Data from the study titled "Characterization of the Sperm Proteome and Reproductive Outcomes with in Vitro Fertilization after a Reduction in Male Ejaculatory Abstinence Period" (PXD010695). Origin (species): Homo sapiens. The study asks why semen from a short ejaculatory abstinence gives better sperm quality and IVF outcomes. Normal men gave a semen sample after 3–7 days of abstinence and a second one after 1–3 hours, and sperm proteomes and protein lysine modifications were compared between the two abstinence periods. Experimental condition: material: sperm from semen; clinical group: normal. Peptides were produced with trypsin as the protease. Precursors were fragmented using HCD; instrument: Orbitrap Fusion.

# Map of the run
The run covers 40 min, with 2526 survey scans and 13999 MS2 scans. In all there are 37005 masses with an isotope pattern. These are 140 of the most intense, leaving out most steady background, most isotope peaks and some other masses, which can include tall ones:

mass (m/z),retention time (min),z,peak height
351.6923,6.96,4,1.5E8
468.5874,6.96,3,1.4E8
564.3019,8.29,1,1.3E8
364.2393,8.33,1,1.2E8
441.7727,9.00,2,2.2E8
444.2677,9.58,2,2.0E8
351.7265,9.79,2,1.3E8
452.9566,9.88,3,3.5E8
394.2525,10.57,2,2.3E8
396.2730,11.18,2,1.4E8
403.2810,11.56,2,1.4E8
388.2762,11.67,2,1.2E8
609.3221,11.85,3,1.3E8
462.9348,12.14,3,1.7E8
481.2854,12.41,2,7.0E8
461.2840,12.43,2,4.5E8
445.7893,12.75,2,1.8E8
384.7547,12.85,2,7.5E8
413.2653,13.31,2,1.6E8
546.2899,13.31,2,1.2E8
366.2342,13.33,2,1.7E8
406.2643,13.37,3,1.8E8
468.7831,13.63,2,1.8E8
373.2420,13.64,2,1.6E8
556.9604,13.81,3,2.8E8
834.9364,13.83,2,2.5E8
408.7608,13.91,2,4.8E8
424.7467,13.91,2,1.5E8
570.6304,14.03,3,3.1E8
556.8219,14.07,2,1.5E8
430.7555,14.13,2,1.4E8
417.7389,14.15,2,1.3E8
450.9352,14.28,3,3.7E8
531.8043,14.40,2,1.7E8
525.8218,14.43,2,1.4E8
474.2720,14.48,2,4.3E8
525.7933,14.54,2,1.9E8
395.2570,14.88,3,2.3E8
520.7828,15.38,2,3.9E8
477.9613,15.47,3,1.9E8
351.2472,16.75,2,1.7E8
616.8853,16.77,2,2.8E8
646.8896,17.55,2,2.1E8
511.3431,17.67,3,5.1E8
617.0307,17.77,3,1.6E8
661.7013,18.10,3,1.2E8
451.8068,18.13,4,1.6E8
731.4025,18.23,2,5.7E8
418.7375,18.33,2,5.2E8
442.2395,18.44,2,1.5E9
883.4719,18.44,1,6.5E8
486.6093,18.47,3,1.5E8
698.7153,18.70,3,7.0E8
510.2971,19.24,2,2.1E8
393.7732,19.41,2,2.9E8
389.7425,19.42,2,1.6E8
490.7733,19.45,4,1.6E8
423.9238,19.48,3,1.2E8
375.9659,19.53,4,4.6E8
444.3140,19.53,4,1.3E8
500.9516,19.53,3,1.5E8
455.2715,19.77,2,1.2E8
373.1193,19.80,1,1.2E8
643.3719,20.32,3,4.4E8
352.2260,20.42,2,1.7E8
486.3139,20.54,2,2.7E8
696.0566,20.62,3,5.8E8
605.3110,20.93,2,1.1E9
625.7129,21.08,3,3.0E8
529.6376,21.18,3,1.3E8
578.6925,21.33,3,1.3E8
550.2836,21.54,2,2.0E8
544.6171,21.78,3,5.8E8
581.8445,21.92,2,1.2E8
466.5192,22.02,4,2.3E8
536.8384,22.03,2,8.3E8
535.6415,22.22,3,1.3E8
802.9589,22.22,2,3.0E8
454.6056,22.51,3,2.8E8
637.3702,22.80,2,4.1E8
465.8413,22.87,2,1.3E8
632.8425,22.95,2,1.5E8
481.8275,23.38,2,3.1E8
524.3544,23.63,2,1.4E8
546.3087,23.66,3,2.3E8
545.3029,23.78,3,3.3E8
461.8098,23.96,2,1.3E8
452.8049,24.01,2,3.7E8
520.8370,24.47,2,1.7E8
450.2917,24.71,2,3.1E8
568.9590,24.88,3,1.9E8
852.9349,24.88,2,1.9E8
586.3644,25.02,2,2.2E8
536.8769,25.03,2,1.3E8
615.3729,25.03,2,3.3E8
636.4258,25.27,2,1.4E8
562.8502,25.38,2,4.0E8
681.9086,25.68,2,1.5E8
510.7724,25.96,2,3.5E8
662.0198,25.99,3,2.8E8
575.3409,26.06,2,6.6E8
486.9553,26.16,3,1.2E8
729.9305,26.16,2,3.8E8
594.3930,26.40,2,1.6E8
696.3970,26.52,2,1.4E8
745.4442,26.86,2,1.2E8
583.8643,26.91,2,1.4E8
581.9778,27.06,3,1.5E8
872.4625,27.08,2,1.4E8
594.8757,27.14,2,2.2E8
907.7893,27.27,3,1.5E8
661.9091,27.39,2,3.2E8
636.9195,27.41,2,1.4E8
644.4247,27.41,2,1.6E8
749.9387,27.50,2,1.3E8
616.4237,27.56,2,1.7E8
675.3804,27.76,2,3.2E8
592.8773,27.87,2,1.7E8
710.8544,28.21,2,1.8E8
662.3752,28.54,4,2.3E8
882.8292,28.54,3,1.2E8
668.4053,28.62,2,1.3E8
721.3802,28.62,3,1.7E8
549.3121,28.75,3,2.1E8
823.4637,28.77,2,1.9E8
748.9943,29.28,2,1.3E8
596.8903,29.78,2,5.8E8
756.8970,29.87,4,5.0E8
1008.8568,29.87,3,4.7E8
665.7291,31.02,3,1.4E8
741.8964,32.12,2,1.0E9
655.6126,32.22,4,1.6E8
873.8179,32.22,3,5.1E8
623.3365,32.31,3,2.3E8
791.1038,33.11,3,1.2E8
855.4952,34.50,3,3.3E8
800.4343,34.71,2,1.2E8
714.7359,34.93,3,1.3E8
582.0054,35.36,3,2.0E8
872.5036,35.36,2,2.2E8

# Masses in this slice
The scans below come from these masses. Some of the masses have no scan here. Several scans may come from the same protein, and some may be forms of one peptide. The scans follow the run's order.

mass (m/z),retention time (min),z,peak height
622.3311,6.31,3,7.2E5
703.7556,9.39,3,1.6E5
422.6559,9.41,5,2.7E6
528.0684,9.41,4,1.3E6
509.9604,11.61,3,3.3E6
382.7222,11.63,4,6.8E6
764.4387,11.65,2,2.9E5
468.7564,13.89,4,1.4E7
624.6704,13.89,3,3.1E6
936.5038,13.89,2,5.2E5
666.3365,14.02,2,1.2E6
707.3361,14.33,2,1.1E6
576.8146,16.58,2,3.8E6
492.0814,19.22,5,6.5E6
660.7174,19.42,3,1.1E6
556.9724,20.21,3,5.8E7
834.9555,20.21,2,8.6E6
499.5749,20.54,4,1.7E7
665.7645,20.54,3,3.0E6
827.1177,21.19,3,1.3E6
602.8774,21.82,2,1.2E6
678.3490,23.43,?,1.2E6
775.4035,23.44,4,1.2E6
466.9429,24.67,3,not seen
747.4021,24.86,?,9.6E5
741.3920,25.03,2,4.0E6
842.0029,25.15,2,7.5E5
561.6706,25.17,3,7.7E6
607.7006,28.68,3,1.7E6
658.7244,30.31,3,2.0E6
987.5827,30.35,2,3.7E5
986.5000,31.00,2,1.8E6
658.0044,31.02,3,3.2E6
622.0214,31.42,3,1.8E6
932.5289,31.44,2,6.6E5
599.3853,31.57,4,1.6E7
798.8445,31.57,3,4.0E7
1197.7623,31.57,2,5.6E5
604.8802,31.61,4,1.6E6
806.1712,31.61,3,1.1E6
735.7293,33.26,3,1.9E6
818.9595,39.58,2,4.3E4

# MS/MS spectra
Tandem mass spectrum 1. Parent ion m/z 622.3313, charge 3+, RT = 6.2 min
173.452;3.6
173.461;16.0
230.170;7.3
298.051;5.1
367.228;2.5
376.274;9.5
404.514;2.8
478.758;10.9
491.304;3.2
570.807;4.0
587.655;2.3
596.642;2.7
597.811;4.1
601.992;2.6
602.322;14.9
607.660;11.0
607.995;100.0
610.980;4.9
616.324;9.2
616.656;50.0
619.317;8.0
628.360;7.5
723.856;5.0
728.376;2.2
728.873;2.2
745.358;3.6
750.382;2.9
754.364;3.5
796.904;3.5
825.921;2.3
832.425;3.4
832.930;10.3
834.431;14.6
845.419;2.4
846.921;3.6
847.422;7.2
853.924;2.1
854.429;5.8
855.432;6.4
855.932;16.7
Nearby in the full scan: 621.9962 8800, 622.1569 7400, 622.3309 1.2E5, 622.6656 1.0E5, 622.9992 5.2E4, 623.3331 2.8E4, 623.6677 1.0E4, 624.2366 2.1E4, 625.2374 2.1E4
Annotated peaks: no ion series assigned
Proposed peptide: no peptide assigned

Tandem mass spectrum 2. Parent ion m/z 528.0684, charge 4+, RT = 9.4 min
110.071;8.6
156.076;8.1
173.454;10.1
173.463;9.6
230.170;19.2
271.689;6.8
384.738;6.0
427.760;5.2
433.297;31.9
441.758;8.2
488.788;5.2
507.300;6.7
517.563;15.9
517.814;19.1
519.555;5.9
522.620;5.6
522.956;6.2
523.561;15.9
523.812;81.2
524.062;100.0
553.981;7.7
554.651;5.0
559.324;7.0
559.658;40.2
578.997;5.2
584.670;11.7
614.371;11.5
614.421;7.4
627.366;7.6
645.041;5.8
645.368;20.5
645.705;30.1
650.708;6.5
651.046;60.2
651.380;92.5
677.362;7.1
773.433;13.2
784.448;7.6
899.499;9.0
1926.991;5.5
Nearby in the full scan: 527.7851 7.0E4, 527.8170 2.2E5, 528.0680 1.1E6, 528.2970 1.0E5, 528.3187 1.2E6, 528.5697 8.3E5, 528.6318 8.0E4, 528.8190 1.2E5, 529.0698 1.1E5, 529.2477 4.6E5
Annotated peaks: 230.170 -> tag ion, 271.689 -> b2++, 384.738 -> b4++, 433.297 -> y2+, 441.758 -> b5++, 523.561 -> precursor-H2O++++, 523.812 -> precursor-NH3++++, 524.062 -> precursor-NH3++++ isotope, 559.658 -> b10+++, 614.371 -> y7++, 773.433 -> y5+, 784.448 -> y10++
Proposed peptide: (tmt)-RRPENPK(tmt)PQDGK(tmt) (90%)
Source protein: Y-box-binding protein 1 (YBX1, P67809)

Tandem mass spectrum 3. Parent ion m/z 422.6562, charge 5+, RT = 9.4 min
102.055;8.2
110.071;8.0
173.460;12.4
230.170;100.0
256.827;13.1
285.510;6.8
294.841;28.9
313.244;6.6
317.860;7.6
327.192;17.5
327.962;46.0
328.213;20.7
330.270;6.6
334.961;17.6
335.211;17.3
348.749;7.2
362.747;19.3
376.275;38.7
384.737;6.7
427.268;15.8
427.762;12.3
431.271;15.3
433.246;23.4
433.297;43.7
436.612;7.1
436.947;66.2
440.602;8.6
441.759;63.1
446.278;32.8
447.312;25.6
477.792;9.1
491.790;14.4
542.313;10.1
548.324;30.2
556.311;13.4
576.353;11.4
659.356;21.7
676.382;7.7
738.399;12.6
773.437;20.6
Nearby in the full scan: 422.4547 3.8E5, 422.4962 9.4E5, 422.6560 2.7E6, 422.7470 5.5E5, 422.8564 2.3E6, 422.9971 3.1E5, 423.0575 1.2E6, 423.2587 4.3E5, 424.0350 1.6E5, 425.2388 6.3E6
The same neutral mass as scan 2, at another charge and at about the same time. Recurring here: that scan's b4++, b5++, y2+ and y5+.
Annotated peaks: 102.055 -> Imm-E, 230.170 -> tag ion, 256.827 -> b4+++, 294.841 -> b5+++, 327.192 -> b6+++, 376.275 -> y1+, 384.737 -> b4++, 433.246 -> b5-NH3++, 433.297 -> y2+, 441.759 -> b5++, 446.278 -> b7+++, 548.324 -> y3+, 659.356 -> y4-NH3+, 676.382 -> y4+, 773.437 -> y5+
Proposed peptide: (tmt)-RRPENPK(tmt)PQDGK(tmt) (99%)
Source protein: Y-box-binding protein 1 (YBX1, P67809)

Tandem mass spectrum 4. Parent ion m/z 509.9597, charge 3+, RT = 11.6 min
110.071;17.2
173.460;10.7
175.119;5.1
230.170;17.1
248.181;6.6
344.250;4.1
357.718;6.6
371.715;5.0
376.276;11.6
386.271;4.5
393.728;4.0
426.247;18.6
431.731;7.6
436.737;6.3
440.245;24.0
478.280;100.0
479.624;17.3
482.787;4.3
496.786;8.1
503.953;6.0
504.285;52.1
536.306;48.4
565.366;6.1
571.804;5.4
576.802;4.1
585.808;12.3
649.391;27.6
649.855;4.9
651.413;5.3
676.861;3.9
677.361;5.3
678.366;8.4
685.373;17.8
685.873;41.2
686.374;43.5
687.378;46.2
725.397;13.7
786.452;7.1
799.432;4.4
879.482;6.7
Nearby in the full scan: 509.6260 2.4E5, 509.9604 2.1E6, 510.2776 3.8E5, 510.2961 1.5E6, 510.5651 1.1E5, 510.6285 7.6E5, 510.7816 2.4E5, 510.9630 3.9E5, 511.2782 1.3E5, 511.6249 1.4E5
Annotated peaks: 110.071 -> Imm-H, 230.170 -> tag ion, 371.715 -> b4++, 376.276 -> y1+, 386.271 -> b1+, 393.728 -> y4++, 431.731 -> b5-NH3++, 440.245 -> b5++, 496.786 -> b6++, 503.953 -> precursor-H2O+++, 504.285 -> precursor-NH3+++, 536.306 -> y2+, 565.366 -> b3-NH3+, 571.804 -> y7++, 576.802 -> b7++, 649.391 -> y3+, 725.397 -> b4-NH3+, 786.452 -> y4+, 879.482 -> b5+
Proposed peptide: (tmt)-RPVC(cam)HLC(cam)K(tmt) (99%)
Source protein: E3 ubiquitin-protein ligase TRIM36 (TRIM36, Q9NQ86)

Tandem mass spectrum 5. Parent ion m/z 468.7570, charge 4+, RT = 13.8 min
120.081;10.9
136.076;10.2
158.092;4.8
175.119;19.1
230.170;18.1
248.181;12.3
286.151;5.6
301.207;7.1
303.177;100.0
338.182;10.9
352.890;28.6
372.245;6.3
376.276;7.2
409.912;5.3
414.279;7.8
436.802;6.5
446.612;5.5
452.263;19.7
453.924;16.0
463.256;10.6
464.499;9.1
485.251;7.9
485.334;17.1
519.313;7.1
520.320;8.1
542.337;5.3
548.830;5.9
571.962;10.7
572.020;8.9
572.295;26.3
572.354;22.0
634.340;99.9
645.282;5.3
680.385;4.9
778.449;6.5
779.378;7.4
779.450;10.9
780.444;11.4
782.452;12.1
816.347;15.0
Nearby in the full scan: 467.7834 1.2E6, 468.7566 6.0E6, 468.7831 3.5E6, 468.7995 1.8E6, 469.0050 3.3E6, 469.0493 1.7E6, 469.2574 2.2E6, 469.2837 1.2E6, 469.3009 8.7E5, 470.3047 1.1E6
Annotated peaks: 120.081 -> Imm-F, 136.076 -> Imm-Y, 158.092 -> y1-NH3+, 175.119 -> y1+, 230.170 -> tag ion, 338.182 -> y2+, 352.890 -> b5+++, 409.912 -> b7+++, 414.279 -> b3-NH3++, 463.256 -> b8+++, 464.499 -> precursor-NH3++++, 485.251 -> y3+, 520.320 -> b5-NH3++, 548.830 -> b6-NH3++, 645.282 -> y4+, 816.347 -> y6+
Proposed peptide: (tmt)-K(tmt)TRPDGNC(cam)FYR (90%)
Source protein: Ubiquitin thioesterase OTUB1 (OTUB1, Q96FW1)

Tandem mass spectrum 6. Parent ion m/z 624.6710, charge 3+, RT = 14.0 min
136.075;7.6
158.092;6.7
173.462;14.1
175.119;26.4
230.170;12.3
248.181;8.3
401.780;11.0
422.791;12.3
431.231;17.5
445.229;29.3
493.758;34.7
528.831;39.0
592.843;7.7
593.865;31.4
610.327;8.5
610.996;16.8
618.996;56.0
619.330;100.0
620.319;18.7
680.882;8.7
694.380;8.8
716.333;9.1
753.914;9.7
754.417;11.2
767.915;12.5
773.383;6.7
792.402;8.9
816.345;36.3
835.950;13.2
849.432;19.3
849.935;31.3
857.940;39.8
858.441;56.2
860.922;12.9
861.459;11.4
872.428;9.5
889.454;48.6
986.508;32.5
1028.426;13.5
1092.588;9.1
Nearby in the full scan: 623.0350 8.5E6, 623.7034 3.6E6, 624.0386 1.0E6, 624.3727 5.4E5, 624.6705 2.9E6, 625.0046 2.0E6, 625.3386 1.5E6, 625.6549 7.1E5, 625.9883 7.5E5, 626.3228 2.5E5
Annotated peaks: 136.075 -> Imm-Y, 158.092 -> y1-NH3+, 175.119 -> y1+, 230.170 -> tag ion, 422.791 -> b3++, 528.831 -> b5++, 618.996 -> precursor-NH3+++, 619.330 -> precursor-NH3+++ isotope, 694.380 -> b8++, 767.915 -> b9++, 816.345 -> y6+, 1028.426 -> y8+
Proposed peptide: (tmt)-K(tmt)TRPDGNC(cam)FYR (99%)
Source protein: Ubiquitin thioesterase OTUB1 (OTUB1, Q96FW1)

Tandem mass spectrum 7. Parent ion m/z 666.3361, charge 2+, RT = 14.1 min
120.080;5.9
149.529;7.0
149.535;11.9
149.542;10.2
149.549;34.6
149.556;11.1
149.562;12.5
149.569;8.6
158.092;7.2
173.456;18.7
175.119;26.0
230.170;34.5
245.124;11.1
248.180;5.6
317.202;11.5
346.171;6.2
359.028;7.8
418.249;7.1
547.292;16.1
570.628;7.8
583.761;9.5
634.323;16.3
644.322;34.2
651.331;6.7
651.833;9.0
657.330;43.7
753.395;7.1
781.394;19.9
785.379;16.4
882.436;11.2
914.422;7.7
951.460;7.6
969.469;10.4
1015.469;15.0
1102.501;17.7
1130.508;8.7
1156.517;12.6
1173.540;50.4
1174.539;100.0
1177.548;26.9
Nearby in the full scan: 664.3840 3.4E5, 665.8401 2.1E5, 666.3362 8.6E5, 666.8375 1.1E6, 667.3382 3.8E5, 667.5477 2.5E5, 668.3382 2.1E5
Annotated peaks: 120.080 -> Imm-F, 158.092 -> y1-NH3+, 175.119 -> y1+, 230.170 -> tag ion, 245.124 -> y2-NH3+, 317.202 -> b1+, 346.171 -> y3-NH3+, 418.249 -> b2+, 547.292 -> b3+, 634.323 -> b4+, 657.330 -> precursor-H2O++, 753.395 -> a5+, 781.394 -> b5+, 785.379 -> y7+, 882.436 -> b6+, 914.422 -> y8+, 951.460 -> b7-H2O+, 969.469 -> b7+, 1015.469 -> y9+
Proposed peptide: (tmt)-STESFTSTSR (99%)
Source protein: Rho guanine nucleotide exchange factor 5 (ARHGEF5, Q12774)

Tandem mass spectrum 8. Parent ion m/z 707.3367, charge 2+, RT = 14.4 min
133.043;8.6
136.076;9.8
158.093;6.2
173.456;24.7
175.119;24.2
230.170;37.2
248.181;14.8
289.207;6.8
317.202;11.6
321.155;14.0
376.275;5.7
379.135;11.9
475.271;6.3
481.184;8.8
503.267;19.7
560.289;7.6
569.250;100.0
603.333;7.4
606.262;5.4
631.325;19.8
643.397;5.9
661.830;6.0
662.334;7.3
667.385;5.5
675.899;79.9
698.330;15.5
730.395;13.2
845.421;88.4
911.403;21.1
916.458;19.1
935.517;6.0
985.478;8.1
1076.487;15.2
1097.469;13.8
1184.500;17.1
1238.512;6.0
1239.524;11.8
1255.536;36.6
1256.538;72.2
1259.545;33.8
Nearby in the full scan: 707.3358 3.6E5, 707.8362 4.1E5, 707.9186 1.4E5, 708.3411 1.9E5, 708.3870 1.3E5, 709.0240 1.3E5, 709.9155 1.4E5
Annotated peaks: 133.043 -> Imm-C(cam), 136.076 -> Imm-Y, 158.093 -> y1-NH3+, 175.119 -> y1+, 230.170 -> tag ion, 289.207 -> a1+, 317.202 -> b1+, 321.155 -> y2-NH3+, 475.271 -> a3+, 481.184 -> y3-NH3+, 503.267 -> b3+, 560.289 -> b4+, 569.250 -> y4+, 603.333 -> a5+, 631.325 -> b5+, 698.330 -> precursor-H2O++, 730.395 -> b6+, 845.421 -> b7+, 911.403 -> y8+, 916.458 -> b8+, 1076.487 -> b9+, 1097.469 -> y10+
Proposed peptide: (tmt)-SGEGAVDAC(cam)YR (99%)
Source protein: Kelch-like protein 26 (KLHL26, Q53HC5)

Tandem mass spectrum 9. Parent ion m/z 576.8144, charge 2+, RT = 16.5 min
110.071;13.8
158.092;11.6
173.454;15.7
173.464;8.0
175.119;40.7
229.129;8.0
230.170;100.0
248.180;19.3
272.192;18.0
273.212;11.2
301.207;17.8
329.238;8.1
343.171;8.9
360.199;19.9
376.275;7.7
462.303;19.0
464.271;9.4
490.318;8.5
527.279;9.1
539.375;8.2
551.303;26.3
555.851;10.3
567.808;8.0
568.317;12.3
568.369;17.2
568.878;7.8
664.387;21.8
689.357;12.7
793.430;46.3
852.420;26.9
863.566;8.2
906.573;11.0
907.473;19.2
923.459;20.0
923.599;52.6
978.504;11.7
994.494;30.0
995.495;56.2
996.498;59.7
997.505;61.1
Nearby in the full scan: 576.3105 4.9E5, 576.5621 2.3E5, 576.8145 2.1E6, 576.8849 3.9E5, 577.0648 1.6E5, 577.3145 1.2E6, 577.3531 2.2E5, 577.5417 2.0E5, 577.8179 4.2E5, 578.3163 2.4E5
Annotated peaks: 158.092 -> y1-NH3+, 175.119 -> y1+, 229.129 -> y2-NH3+, 230.170 -> tag ion, 273.212 -> a1+, 301.207 -> b1+, 343.171 -> y3-NH3+, 360.199 -> y3+, 464.271 -> b2+, 551.303 -> b3+, 567.808 -> precursor-H2O++, 664.387 -> b4+, 689.357 -> y6+, 793.430 -> b5+, 852.420 -> y7+, 907.473 -> b6+, 978.504 -> b7+
Proposed peptide: (tmt)-AYSIENAR (99%)
Source protein: Cilia- and flagella-associated protein 44 (CFAP44, Q96MT7)

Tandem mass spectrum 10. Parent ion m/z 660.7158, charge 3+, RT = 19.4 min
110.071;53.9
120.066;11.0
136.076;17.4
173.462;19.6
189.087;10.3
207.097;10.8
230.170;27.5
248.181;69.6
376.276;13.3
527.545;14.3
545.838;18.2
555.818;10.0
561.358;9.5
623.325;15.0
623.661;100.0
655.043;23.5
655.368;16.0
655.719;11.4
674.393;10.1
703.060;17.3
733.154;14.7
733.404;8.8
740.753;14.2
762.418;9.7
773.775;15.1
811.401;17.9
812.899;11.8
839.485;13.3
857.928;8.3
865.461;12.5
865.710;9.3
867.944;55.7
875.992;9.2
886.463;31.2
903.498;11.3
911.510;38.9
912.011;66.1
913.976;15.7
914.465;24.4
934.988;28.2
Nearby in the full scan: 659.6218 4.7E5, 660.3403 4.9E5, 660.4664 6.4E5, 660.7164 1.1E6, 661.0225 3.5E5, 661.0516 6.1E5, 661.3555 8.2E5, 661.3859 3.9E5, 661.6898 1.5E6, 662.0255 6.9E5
Annotated peaks: 230.170 -> tag ion, 376.276 -> y1+, 545.838 -> b5++, 655.043 -> precursor-NH3+++, 674.393 -> b7++, 762.418 -> y4+
Proposed peptide: (tmt)-NFK(tmt)LEQEQEK(tmt) (90%)
Source protein: Oxysterol-binding protein-related protein 1 (OSBPL1A, Q9BXW6)

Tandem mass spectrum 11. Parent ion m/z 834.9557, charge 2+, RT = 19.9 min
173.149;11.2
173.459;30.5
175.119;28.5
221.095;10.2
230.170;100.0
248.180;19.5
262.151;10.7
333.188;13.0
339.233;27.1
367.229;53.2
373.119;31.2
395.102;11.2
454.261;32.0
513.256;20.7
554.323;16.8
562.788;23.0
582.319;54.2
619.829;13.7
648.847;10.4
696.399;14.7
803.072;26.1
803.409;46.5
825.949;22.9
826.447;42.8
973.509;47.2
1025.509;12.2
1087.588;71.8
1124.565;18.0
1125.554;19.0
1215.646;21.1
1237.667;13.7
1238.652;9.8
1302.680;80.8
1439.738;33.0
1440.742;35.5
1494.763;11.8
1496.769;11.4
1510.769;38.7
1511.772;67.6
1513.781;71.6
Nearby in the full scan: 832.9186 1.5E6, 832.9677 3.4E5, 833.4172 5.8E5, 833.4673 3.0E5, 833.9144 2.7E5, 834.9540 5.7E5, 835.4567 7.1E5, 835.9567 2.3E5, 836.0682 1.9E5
Annotated peaks: 175.119 -> y1+, 230.170 -> tag ion, 262.151 -> y2+, 333.188 -> y3+, 339.233 -> a1+, 367.229 -> b1+, 454.261 -> b2+, 513.256 -> b6++, 554.323 -> a3+, 562.788 -> b7++, 582.319 -> b3+, 825.949 -> precursor-H2O++, 826.447 -> precursor-NH3++, 973.509 -> y8-NH3+, 1025.509 -> b6+, 1087.588 -> y9+, 1124.565 -> b7+, 1215.646 -> y10+, 1302.680 -> y11+
Proposed peptide: (tmt)-HSQPW(diox)QVLVASR (85%); or other (15%)
Source protein: Prostate-specific antigen (KLK3, P07288)

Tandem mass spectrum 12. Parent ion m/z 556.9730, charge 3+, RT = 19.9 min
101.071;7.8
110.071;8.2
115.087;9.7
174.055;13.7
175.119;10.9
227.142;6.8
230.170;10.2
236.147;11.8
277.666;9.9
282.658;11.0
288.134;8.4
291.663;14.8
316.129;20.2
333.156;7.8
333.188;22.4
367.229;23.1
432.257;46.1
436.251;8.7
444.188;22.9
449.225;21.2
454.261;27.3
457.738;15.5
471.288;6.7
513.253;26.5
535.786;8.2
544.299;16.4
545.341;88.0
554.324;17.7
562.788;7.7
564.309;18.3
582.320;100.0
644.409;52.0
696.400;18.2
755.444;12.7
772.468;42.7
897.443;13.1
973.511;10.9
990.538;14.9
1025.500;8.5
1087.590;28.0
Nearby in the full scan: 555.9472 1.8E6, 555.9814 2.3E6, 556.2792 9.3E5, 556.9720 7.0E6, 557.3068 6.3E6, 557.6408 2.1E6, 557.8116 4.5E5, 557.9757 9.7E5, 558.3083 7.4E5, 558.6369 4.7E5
The same neutral mass as scan 11, in a different charge state and at about the same time. Shared peaks include that scan's b2+, b3+, b6+, b6++, b7++, y1+, y3+ and y9+.
Annotated peaks: 101.071 -> Imm-Q, 110.071 -> Imm-H, 175.119 -> y1+, 230.170 -> tag ion, 282.658 -> b3-H2O++, 288.134 -> internal PW(diox)-CO, 291.663 -> b3++, 316.129 -> internal PW(diox), 333.188 -> y3+, 367.229 -> b1+, 432.257 -> y4+, 436.251 -> b2-H2O+, 444.188 -> internal QPW(diox), 449.225 -> b5++, 454.261 -> b2+, 513.253 -> b6++, 535.786 -> y9-NH3++, 544.299 -> y9++, 545.341 -> y5+, 554.324 -> a3+, 562.788 -> b7++, 564.309 -> b3-H2O+, 582.320 -> b3+, 644.409 -> y6+, 755.444 -> y7-NH3+, 772.468 -> y7+, 897.443 -> b5+, 973.511 -> y8-NH3+, 990.538 -> y8+, 1025.500 -> b6+, 1087.590 -> y9+
Proposed peptide: (tmt)-HSQPW(diox)QVLVASR (90%)
Source protein: Prostate-specific antigen (KLK3, P07288)

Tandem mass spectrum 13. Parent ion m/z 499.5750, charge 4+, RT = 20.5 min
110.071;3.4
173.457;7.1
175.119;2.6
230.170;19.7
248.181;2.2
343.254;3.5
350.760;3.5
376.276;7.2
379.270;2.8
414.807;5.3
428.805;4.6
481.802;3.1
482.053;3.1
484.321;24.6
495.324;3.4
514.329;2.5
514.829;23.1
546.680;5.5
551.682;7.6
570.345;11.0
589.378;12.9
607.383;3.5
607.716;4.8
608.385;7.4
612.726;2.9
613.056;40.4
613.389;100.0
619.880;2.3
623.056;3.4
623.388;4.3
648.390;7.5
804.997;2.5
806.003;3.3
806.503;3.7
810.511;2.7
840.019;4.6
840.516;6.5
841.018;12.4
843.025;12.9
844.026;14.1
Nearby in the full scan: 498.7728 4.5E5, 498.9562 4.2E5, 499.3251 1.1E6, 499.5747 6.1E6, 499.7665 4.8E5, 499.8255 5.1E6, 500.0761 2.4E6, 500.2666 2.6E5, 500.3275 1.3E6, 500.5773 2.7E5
Annotated peaks: 230.170 -> tag ion, 343.254 -> b1+, 350.760 -> b2++, 376.276 -> y1+, 379.270 -> b3++, 428.805 -> b4++, 484.321 -> y4++, 514.829 -> b6++, 551.682 -> y9+++, 570.345 -> y6++, 619.880 -> y7++, 648.390 -> y8++, 810.511 -> b9++
Proposed peptide: (tmt)-LK(tmt)GVGDSFK(tmt)K(tmt) (99%)
Source protein: Hypoxia up-regulated protein 1 (HYOU1, Q9Y4L1)

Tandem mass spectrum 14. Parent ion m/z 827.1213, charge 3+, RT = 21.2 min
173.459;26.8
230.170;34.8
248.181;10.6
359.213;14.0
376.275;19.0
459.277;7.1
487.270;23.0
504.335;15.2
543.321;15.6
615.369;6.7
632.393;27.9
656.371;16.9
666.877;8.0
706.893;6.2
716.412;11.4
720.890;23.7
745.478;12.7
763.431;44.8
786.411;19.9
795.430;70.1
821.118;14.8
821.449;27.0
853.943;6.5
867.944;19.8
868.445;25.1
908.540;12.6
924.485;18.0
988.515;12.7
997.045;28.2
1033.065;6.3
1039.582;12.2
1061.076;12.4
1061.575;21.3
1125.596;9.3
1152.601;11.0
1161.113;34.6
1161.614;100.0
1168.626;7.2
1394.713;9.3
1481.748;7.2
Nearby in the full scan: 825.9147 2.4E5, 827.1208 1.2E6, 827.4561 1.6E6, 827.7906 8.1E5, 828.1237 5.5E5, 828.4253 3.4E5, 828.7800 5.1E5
Annotated peaks: 230.170 -> tag ion, 359.213 -> b1+, 376.275 -> y1+, 459.277 -> a3+, 487.270 -> b3+, 504.335 -> y2+, 543.321 -> b7++, 615.369 -> y3-NH3+, 632.393 -> y3+, 656.371 -> b9++, 720.890 -> b10++, 745.478 -> y4+, 786.411 -> b11++, 821.118 -> precursor-H2O+++, 821.449 -> precursor-NH3+++, 867.944 -> b12++, 868.445 -> b12++ isotope, 908.540 -> y5+, 924.485 -> b13++, 988.515 -> b14++, 997.045 -> y13++, 1039.582 -> y6+, 1061.076 -> y15++, 1061.575 -> y15++ isotope, 1168.626 -> y7+, 1394.713 -> y9+, 1481.748 -> y10+
Proposed peptide: (tmt)-EGAPGK(tmt)SPEEMYIQQK(tmt) (99%)
Source protein: Beta-catenin-interacting protein 1 (CTNNBIP1, Q9NSA3)

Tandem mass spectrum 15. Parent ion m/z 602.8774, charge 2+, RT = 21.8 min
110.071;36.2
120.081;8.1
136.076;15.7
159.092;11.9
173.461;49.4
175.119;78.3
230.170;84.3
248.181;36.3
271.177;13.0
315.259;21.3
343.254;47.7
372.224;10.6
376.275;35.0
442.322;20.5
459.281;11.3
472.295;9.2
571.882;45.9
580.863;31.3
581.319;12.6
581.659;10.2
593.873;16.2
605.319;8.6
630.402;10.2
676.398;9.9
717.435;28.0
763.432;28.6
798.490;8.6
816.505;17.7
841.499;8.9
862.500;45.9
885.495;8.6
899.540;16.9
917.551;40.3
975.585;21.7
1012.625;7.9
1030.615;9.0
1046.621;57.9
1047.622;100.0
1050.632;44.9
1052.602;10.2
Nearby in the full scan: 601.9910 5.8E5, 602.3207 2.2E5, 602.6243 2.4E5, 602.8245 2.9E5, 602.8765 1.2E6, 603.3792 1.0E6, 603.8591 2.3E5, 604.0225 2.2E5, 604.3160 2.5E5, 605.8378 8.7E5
Annotated peaks: 175.119 -> y1+, 230.170 -> tag ion, 271.177 -> y2-NH3+, 315.259 -> a1+, 343.254 -> b1+, 372.224 -> y3-NH3+, 442.322 -> b2+, 593.873 -> precursor-H2O++, 630.402 -> b4+, 676.398 -> y6+, 717.435 -> b5+, 763.432 -> y7+, 798.490 -> b6-H2O+, 816.505 -> b6+, 862.500 -> y8+, 899.540 -> b7-H2O+, 917.551 -> b7+, 1012.625 -> b8-H2O+
Proposed peptide: (tmt)-LVSTSVTIR (99%)
Source protein: Intermembrane lipid transfer protein VPS13C (VPS13C, Q709C8)

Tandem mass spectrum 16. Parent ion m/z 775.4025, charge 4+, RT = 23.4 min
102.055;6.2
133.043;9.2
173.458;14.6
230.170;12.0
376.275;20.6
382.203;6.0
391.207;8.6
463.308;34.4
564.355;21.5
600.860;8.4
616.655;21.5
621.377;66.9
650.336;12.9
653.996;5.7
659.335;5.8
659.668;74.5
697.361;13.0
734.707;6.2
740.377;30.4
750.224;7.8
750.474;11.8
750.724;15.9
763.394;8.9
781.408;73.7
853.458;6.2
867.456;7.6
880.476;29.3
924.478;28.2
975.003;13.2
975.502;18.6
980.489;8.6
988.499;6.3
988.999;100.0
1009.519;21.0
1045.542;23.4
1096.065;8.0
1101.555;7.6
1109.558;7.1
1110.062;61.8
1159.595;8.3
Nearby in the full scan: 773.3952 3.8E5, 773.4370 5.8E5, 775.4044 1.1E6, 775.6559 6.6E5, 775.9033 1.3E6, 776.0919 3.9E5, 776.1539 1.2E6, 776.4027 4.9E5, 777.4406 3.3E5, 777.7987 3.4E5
Annotated peaks: 102.055 -> Imm-E, 133.043 -> Imm-C(cam), 230.170 -> tag ion, 376.275 -> y1+, 382.203 -> y5-H2O++, 391.207 -> y5++, 463.308 -> y2+, 564.355 -> y3+, 600.860 -> b6++, 616.655 -> b11+++, 621.377 -> y4+, 659.668 -> b12+++, 697.361 -> b13+++, 740.377 -> b14+++, 763.394 -> y5-H2O+, 781.408 -> y5+, 867.456 -> b10++, 880.476 -> y6+, 924.478 -> b11++, 980.489 -> b12-NH3++, 988.999 -> b12++, 1009.519 -> y7+, 1045.542 -> b13++, 1101.555 -> b14-NH3++, 1110.062 -> b14++, 1159.595 -> b15++
Proposed peptide: (tmt)-K(tmt)INRDDEMSWNEIEVC(cam)GTSK(tmt) (99%)
Source protein: E3 ubiquitin-protein ligase TRIM36 (TRIM36, Q9NQ86)

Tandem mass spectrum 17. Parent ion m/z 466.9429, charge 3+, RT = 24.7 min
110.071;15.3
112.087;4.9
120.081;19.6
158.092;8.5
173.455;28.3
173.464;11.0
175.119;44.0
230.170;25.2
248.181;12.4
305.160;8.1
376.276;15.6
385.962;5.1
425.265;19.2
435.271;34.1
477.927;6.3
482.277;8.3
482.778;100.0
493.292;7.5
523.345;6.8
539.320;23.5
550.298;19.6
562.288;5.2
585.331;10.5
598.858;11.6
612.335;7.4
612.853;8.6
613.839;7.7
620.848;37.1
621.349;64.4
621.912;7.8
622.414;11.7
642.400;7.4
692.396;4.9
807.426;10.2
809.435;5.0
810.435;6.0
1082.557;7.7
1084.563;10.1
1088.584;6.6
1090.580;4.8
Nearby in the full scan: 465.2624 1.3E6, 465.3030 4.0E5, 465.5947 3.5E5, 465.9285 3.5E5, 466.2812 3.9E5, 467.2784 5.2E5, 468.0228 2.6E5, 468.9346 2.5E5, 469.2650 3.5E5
Annotated peaks: 112.087 -> Imm-R-NH3, 120.081 -> Imm-F, 158.092 -> y1-NH3+, 175.119 -> y1+, 230.170 -> tag ion, 305.160 -> y2-NH3+, 425.265 -> b3++, 435.271 -> y3+, 482.778 -> b4++, 539.320 -> b5++, 550.298 -> y4+, 612.853 -> b6++
Proposed peptide: (tmt)-FK(tmt)DDLFR (98%)
Source protein: Spermatogenesis-associated protein 2 (SPATA2, Q9UM82)

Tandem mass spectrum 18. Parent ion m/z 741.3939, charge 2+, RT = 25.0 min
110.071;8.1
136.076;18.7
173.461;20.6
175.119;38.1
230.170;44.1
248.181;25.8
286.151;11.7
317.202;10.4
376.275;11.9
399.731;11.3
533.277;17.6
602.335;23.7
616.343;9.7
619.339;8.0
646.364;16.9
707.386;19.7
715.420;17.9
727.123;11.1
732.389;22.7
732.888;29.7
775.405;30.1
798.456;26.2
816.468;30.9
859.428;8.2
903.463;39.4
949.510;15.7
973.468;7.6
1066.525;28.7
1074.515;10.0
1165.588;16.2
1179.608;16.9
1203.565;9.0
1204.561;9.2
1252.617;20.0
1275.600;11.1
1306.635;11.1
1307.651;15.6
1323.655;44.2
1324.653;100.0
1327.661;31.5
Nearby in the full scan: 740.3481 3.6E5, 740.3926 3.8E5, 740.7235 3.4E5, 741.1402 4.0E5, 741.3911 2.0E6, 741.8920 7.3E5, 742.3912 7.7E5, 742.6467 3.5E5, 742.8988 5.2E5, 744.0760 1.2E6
Annotated peaks: 136.076 -> Imm-Y, 175.119 -> y1+, 230.170 -> tag ion, 286.151 -> y2-NH3+, 317.202 -> b1+, 533.277 -> b3+, 646.364 -> b4+, 707.386 -> y5+, 732.389 -> precursor-H2O++, 732.888 -> precursor-H2O++ isotope, 775.405 -> b5+, 903.463 -> b6+, 949.510 -> y7+, 1066.525 -> b7+, 1165.588 -> y9+, 1179.608 -> b8+
Proposed peptide: (tmt)-SSELEQYLQR (99%)
Source protein: Switch-associated protein 70 (SWAP70, Q9UH65)

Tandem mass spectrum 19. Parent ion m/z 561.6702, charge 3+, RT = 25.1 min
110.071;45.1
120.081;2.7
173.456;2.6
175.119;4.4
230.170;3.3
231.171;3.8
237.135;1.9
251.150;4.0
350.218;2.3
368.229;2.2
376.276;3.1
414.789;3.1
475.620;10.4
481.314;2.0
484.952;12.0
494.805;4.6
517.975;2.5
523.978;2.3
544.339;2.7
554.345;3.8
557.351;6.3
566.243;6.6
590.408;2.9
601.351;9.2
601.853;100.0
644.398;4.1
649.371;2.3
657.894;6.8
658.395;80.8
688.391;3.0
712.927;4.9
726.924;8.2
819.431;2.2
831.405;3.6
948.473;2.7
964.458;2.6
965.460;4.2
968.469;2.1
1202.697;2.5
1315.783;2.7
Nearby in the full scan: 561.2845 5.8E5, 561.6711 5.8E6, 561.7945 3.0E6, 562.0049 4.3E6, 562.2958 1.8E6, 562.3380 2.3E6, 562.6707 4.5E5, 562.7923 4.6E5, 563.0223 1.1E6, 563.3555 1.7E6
Annotated peaks: 110.071 -> Imm-H, 230.170 -> tag ion, 231.171 -> y2+, 237.135 -> internal HV, 251.150 -> internal LH, 350.218 -> y3-H2O+, 368.229 -> y3+, 414.789 -> b3++, 481.314 -> y4+, 494.805 -> b4++, 544.339 -> b5++, 601.853 -> b6++, 658.395 -> b7++, 726.924 -> b8++, 1202.697 -> b6+, 1315.783 -> b7+
Proposed peptide: (tmt)-K(tmt)LQC(cam)VDLHVI (99%)
Source protein: Prostate-specific antigen (KLK3, P07288)

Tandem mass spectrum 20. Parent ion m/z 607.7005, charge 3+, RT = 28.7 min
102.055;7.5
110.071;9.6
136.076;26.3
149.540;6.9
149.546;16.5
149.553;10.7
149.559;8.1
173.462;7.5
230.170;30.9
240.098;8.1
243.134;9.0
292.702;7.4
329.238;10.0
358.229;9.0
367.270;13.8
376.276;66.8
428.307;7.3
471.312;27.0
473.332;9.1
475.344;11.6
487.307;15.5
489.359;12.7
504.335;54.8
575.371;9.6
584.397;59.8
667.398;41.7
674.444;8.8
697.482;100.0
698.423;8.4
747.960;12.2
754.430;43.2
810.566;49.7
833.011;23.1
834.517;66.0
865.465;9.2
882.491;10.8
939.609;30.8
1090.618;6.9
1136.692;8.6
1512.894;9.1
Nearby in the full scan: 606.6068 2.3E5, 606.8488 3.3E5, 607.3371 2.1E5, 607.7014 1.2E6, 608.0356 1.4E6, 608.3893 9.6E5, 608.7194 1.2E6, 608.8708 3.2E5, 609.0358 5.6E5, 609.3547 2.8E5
Annotated peaks: 102.055 -> Imm-E, 136.076 -> Imm-Y, 230.170 -> tag ion, 243.134 -> internal LE, 358.229 -> b1+, 376.276 -> y1+, 471.312 -> b2+, 487.307 -> y2-NH3+, 504.335 -> y2+, 584.397 -> b3+, 667.398 -> y3+, 697.482 -> b4+, 754.430 -> y4+, 810.566 -> b5+, 865.465 -> y5-NH3+, 882.491 -> y5+, 939.609 -> b6+, 1136.692 -> b8-H2O+
Proposed peptide: (tmt)-QIILLEQSYQK(tmt) (99%)
Source protein: Intermembrane lipid transfer protein VPS13C (VPS13C, Q709C8)

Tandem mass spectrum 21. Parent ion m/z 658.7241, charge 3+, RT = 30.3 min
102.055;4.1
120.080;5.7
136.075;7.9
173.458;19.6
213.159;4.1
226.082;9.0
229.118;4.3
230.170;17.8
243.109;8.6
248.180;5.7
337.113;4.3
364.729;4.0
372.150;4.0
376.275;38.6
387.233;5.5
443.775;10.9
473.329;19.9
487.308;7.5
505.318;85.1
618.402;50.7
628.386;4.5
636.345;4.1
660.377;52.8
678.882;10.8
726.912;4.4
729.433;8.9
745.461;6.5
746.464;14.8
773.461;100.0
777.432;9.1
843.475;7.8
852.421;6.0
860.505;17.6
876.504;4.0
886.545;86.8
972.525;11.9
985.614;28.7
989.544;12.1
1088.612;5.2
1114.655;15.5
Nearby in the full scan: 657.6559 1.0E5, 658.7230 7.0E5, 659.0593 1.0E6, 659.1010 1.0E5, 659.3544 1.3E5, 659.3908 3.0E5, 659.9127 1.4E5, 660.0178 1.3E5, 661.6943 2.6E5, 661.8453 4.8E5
Annotated peaks: 102.055 -> Imm-E, 213.159 -> internal IV, 229.118 -> internal VE, 230.170 -> tag ion, 243.109 -> internal NQ, 364.729 -> y4-H2O++, 372.150 -> internal ENQ, 376.275 -> y1+, 487.308 -> y2-H2O+, 505.318 -> y2+, 618.402 -> y3+, 660.377 -> b4+, 729.433 -> y4-NH3+, 745.461 -> a5+, 746.464 -> y4+, 773.461 -> b5+, 843.475 -> y5-NH3+, 860.505 -> y5+, 886.545 -> b6+, 972.525 -> y6-NH3+, 985.614 -> b7+, 989.544 -> y6+, 1088.612 -> y7+, 1114.655 -> b8+
Proposed peptide: (tmt)-TLSEIIVENQIEK(tmt) (99%)
Source protein: Cilia- and flagella-associated protein 44 (CFAP44, Q96MT7)

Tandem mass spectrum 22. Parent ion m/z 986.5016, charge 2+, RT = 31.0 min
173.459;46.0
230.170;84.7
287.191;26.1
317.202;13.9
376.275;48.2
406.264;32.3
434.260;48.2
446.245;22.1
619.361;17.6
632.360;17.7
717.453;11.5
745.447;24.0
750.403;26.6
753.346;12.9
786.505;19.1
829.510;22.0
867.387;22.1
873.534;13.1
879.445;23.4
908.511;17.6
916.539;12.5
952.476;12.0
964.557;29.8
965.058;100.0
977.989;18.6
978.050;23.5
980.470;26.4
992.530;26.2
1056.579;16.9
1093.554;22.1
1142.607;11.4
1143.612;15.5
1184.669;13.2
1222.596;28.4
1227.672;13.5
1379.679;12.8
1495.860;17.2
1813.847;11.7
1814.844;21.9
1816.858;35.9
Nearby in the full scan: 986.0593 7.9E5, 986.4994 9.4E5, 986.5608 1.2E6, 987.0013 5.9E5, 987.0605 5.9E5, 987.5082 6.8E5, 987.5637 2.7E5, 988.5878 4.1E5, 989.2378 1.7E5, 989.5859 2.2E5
Annotated peaks: 230.170 -> tag ion, 317.202 -> b1+, 376.275 -> y1+, 446.245 -> b2+, 619.361 -> y3+, 750.403 -> y4+, 753.346 -> b4+, 867.387 -> b5+, 879.445 -> y5+, 952.476 -> a6+, 977.989 -> precursor-NH3++, 980.470 -> b6+, 992.530 -> y6+, 1093.554 -> b7+, 1222.596 -> b8+, 1379.679 -> y9+
Proposed peptide: (tmt)-SEFC(cam)NLLEMNEK(tmt) (99%)
Source protein: Cilia- and flagella-associated protein 44 (CFAP44, Q96MT7)

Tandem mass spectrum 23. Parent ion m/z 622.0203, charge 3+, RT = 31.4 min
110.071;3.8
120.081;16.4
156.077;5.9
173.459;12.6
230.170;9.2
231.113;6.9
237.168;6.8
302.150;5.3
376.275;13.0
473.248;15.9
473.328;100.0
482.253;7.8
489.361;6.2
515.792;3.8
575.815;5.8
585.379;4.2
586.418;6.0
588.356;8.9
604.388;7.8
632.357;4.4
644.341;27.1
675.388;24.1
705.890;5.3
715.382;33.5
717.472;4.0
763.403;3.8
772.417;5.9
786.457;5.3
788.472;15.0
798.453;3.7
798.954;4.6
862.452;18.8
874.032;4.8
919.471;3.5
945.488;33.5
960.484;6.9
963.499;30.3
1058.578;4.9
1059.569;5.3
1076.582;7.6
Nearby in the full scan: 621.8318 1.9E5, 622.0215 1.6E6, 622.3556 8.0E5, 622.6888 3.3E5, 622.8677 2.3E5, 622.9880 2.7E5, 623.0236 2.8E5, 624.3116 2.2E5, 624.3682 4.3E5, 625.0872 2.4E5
Annotated peaks: 120.081 -> Imm-F, 230.170 -> tag ion, 237.168 -> y2++, 376.275 -> y1+, 473.328 -> y2+, 588.356 -> y3+, 644.341 -> b4+, 675.388 -> y4+, 715.382 -> b5+, 788.472 -> y5+, 862.452 -> b6+, 945.488 -> b7-H2O+, 963.499 -> b7+, 1058.578 -> b8-H2O+, 1076.582 -> b8+
Proposed peptide: (tmt)-EVGEAFTILSDPK(tmt) (99%)
Source protein: DnaJ homolog subfamily C member 7 (DNAJC7, Q99615)

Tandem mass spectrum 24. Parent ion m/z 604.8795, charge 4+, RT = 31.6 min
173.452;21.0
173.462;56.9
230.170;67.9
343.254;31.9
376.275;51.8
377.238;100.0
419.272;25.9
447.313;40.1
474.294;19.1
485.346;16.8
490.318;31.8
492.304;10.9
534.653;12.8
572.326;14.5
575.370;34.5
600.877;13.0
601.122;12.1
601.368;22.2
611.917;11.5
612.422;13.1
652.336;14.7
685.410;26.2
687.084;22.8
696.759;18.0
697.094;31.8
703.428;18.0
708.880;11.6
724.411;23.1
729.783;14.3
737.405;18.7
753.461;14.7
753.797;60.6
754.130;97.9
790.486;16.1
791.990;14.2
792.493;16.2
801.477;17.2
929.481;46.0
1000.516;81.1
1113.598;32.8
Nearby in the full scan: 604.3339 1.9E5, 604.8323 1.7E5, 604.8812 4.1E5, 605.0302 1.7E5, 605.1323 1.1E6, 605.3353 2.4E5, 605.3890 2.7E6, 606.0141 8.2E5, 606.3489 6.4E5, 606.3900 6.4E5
Annotated peaks: 230.170 -> tag ion, 376.275 -> y1+, 485.346 -> b5++, 490.318 -> y2+, 611.917 -> b8++, 612.422 -> b4+, 696.759 -> y15+++, 697.094 -> y15+++ isotope, 724.411 -> y11++, 801.477 -> b11++
Proposed peptide: (tmt)-VAIVK(tmt)PGVPMEIVLNK(tmt) + a sodium ion in place of a proton (+21.982 Da) (site open) (40%); or other (60%)
Source protein: Hypoxia up-regulated protein 1 (HYOU1, Q9Y4L1), if the peptide is right

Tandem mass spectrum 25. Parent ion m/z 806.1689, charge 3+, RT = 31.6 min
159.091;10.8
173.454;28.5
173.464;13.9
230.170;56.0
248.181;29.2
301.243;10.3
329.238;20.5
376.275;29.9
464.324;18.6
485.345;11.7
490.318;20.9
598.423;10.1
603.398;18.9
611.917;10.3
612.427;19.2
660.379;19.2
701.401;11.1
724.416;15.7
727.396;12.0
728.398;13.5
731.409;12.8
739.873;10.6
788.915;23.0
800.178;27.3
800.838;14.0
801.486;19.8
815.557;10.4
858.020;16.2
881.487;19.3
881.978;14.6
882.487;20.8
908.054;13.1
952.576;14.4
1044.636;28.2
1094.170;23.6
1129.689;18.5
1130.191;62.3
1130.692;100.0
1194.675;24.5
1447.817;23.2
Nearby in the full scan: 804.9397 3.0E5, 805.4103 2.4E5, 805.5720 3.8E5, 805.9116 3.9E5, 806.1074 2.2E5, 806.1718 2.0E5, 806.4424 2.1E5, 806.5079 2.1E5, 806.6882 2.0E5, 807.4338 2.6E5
Annotated peaks: 230.170 -> tag ion, 301.243 -> a1+, 329.238 -> b1+, 376.275 -> y1+, 485.345 -> b5++, 490.318 -> y2+, 603.398 -> y3+, 611.917 -> b8++, 612.427 -> b4+, 724.416 -> y11++, 800.178 -> precursor-H2O+++, 801.486 -> b11++, 815.557 -> y5+, 858.020 -> b12++, 952.576 -> y13++, 1044.636 -> y15++, 1194.675 -> y8+, 1447.817 -> y11+
Proposed peptide: (tmt)-VAIVK(tmt)PGVPMEIVLNK(tmt) plus a sodium ion in place of a proton (+21.982 Da), site not determined (90%)
Source protein: Hypoxia up-regulated protein 1 (HYOU1, Q9Y4L1)

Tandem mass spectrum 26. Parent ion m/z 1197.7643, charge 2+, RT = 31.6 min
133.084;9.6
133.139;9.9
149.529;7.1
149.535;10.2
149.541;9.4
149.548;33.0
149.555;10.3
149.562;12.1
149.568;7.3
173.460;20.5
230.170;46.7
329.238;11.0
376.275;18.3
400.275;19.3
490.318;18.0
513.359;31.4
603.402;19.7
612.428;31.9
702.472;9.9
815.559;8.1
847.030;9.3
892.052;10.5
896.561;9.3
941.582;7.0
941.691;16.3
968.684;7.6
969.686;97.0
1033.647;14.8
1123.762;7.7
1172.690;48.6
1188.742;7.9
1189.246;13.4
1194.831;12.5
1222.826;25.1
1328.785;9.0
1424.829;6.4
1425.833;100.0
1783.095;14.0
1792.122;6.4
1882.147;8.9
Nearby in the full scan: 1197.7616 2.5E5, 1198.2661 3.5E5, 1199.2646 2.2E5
Relative to scan 25, the neutral mass is about 21.97 Da lighter. The peaks in common include that scan's b1+, b4+, y1+, y2+, y3+ and y5+. Moved by the same mass, divided by the ion's charge: that scan's b12++ to 847.030, y8+ to 1172.690, y11+ to 1425.833, y13++ to 941.582, y15++ to 1033.647.
Annotated peaks: 230.170 -> tag ion, 329.238 -> b1+, 376.275 -> y1+, 400.275 -> b2+, 490.318 -> y2+, 513.359 -> b3+, 603.402 -> y3+, 612.428 -> b4+, 702.472 -> y4+, 815.559 -> y5+, 847.030 -> b12++, 892.052 -> y12++, 896.561 -> b13++, 941.582 -> y13++, 941.691 -> a5+, 969.686 -> b5+, 1033.647 -> y15++, 1123.762 -> b7+, 1172.690 -> y8+, 1189.246 -> precursor-NH3++, 1194.831 -> a8+, 1222.826 -> b8+, 1328.785 -> y10+, 1425.833 -> y11+, 1783.095 -> y12+, 1792.122 -> b13+, 1882.147 -> y13+
Proposed peptide: (tmt)-VAIVK(tmt)PGVPMEIVLNK(tmt) (99%)
Source protein: Hypoxia up-regulated protein 1 (HYOU1, Q9Y4L1)

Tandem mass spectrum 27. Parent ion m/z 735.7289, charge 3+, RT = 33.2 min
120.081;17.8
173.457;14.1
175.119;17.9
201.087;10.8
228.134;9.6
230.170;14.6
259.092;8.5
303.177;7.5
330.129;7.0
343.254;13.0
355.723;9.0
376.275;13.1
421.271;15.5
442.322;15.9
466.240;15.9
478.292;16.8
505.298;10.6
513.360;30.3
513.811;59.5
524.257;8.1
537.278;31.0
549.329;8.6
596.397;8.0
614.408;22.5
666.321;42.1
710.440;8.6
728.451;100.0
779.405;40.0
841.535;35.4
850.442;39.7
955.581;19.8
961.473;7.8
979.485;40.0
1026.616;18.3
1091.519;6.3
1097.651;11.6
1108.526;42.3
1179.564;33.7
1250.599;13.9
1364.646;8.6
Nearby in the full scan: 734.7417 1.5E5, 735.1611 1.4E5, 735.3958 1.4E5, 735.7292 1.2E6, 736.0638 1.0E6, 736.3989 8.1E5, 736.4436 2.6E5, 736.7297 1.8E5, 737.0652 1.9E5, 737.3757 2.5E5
Annotated peaks: 175.119 -> y1+, 201.087 -> internal AE, 228.134 -> internal NL, 230.170 -> tag ion, 259.092 -> internal EE, 303.177 -> y2+, 330.129 -> internal AEE, 343.254 -> b1+, 442.322 -> b2+, 466.240 -> y3+, 513.360 -> b3+, 537.278 -> y4+, 596.397 -> b4-H2O+, 614.408 -> b4+, 666.321 -> y5+, 710.440 -> b5-H2O+, 728.451 -> b5+, 779.405 -> y6+, 841.535 -> b6+, 850.442 -> y7+, 955.581 -> b7+, 961.473 -> y8-H2O+, 979.485 -> y8+, 1026.616 -> b8+, 1097.651 -> b9+, 1108.526 -> y9+, 1179.564 -> y10+, 1250.599 -> y11+, 1364.646 -> y12+
Proposed peptide: (tmt)-IVATNLNAAEEALEAYQR (99%)
Source protein: Cilia- and flagella-associated protein 44 (CFAP44, Q96MT7)

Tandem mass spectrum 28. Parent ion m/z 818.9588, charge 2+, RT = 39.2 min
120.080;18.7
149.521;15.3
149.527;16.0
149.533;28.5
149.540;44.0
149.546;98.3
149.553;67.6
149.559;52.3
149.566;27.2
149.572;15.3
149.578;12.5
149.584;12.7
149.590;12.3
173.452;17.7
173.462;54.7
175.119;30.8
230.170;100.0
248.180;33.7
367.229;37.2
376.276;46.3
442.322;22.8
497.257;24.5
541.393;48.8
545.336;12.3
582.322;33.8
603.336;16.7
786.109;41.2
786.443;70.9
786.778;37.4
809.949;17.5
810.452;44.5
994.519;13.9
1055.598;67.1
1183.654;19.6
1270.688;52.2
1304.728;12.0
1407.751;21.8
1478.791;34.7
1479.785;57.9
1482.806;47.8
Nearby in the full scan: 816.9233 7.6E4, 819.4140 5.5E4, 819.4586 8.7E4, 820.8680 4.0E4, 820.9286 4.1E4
Compared with scan 11, the neutral mass is about 31.99 Da lighter. Recurring here: that scan's b1+, b3+ and y1+. Shifted by that mass, divided by the ion's charge: that scan's b6++ to 497.257, y9+ to 1055.598, y10+ to 1183.654, y11+ to 1270.688.
Annotated peaks: 175.119 -> y1+, 230.170 -> tag ion, 367.229 -> b1+, 497.257 -> b6++, 545.336 -> y5+, 582.322 -> b3+, 603.336 -> b8++, 809.949 -> precursor-H2O++, 810.452 -> precursor-NH3++, 1055.598 -> y9+, 1183.654 -> y10+, 1270.688 -> y11+, 1304.728 -> b9+
Proposed peptide: (tmt)-HSQPWQVLVASR (99%)
Source protein: Prostate-specific antigen (KLK3, P07288)

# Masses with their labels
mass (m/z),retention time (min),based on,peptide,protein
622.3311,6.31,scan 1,unknown,-
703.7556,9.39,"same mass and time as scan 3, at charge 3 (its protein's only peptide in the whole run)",(tmt)-RRPENPK(tmt)PQDGK(tmt),YBX1 (rests on one peptide)
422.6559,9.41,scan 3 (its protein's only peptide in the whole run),(tmt)-RRPENPK(tmt)PQDGK(tmt),YBX1 (rests on one peptide)
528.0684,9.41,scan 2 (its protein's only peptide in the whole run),(tmt)-RRPENPK(tmt)PQDGK(tmt),YBX1 (rests on one peptide)
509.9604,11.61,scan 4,(tmt)-RPVC(cam)HLC(cam)K(tmt),TRIM36
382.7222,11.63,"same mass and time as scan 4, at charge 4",(tmt)-RPVC(cam)HLC(cam)K(tmt),TRIM36
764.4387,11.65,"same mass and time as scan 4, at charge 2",(tmt)-RPVC(cam)HLC(cam)K(tmt),TRIM36
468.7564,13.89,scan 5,(tmt)-K(tmt)TRPDGNC(cam)FYR,OTUB1
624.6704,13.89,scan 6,(tmt)-K(tmt)TRPDGNC(cam)FYR,OTUB1
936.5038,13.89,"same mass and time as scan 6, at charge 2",(tmt)-K(tmt)TRPDGNC(cam)FYR,OTUB1
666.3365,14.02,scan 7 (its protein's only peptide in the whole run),(tmt)-STESFTSTSR,ARHGEF5 (rests on one peptide)
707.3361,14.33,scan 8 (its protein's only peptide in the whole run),(tmt)-SGEGAVDAC(cam)YR,KLHL26 (rests on one peptide)
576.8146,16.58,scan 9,(tmt)-AYSIENAR,CFAP44
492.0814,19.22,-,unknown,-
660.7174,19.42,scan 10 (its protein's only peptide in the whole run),(tmt)-NFK(tmt)LEQEQEK(tmt),OSBPL1A (rests on one peptide)
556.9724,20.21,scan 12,(tmt)-HSQPW(diox)QVLVASR,KLK3
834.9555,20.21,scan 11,(tmt)-HSQPW(diox)QVLVASR,KLK3
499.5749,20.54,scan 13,(tmt)-LK(tmt)GVGDSFK(tmt)K(tmt),HYOU1
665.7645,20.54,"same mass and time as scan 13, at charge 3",(tmt)-LK(tmt)GVGDSFK(tmt)K(tmt),HYOU1
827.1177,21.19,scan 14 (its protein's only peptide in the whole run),(tmt)-EGAPGK(tmt)SPEEMYIQQK(tmt),CTNNBIP1 (rests on one peptide)
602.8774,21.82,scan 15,(tmt)-LVSTSVTIR,VPS13C
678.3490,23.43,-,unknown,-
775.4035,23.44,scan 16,(tmt)-K(tmt)INRDDEMSWNEIEVC(cam)GTSK(tmt),TRIM36
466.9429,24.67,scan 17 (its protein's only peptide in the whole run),(tmt)-FK(tmt)DDLFR,SPATA2 (rests on one peptide)
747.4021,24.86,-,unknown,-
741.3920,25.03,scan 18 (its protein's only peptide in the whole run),(tmt)-SSELEQYLQR,SWAP70 (rests on one peptide)
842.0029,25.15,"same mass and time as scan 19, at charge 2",(tmt)-K(tmt)LQC(cam)VDLHVI,KLK3
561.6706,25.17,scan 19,(tmt)-K(tmt)LQC(cam)VDLHVI,KLK3
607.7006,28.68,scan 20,(tmt)-QIILLEQSYQK(tmt),VPS13C
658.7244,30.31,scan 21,(tmt)-TLSEIIVENQIEK(tmt),CFAP44
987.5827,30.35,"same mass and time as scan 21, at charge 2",(tmt)-TLSEIIVENQIEK(tmt),CFAP44
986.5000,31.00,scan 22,(tmt)-SEFC(cam)NLLEMNEK(tmt),CFAP44
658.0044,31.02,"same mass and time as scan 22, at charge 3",(tmt)-SEFC(cam)NLLEMNEK(tmt),CFAP44
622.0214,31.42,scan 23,(tmt)-EVGEAFTILSDPK(tmt),DNAJC7
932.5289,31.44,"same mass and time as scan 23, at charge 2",(tmt)-EVGEAFTILSDPK(tmt),DNAJC7
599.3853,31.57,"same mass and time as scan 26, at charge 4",(tmt)-VAIVK(tmt)PGVPMEIVLNK(tmt),HYOU1
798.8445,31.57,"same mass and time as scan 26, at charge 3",(tmt)-VAIVK(tmt)PGVPMEIVLNK(tmt),HYOU1
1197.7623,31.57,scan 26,(tmt)-VAIVK(tmt)PGVPMEIVLNK(tmt),HYOU1
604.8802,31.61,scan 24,(tmt)-VAIVK(tmt)PGVPMEIVLNK(tmt) + a sodium ion in place of a proton (+21.982 Da) (site open) (only a guess),"HYOU1, if the peptide is right"
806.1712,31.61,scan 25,(tmt)-VAIVK(tmt)PGVPMEIVLNK(tmt) + a sodium ion in place of a proton (+21.982 Da) (site open),HYOU1
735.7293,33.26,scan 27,(tmt)-IVATNLNAAEEALEAYQR,CFAP44
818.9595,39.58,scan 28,(tmt)-HSQPWQVLVASR,KLK3

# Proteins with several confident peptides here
- Scans 4 and 16: 2 peptides of E3 ubiquitin-protein ligase TRIM36 (TRIM36, Q9NQ86). These scans cover residues 229-236 and 454-473 of its 728 residues.
- Scans 9, 21, 22 and 27: 4 peptides of Cilia- and flagella-associated protein 44 (CFAP44, Q96MT7). These scans cover residues 922-929, 957-968, 1109-1121 and 1589-1606 of its 1854 residues.
- Scans 11, 12, 19 and 28: 2 peptides of Prostate-specific antigen (KLK3, P07288). These scans cover residues 34-45 and 170-179 of its 261 residues.
- Scans 13, 25 and 26: 2 peptides of Hypoxia up-regulated protein 1 (HYOU1, Q9Y4L1). These scans cover residues 47-62 and 521-530 of its 999 residues. Scan 24 may belong here too.
- Scans 15 and 20: 2 peptides of Intermembrane lipid transfer protein VPS13C (VPS13C, Q709C8). These scans cover residues 536-544 and 3134-3144 of its 3753 residues.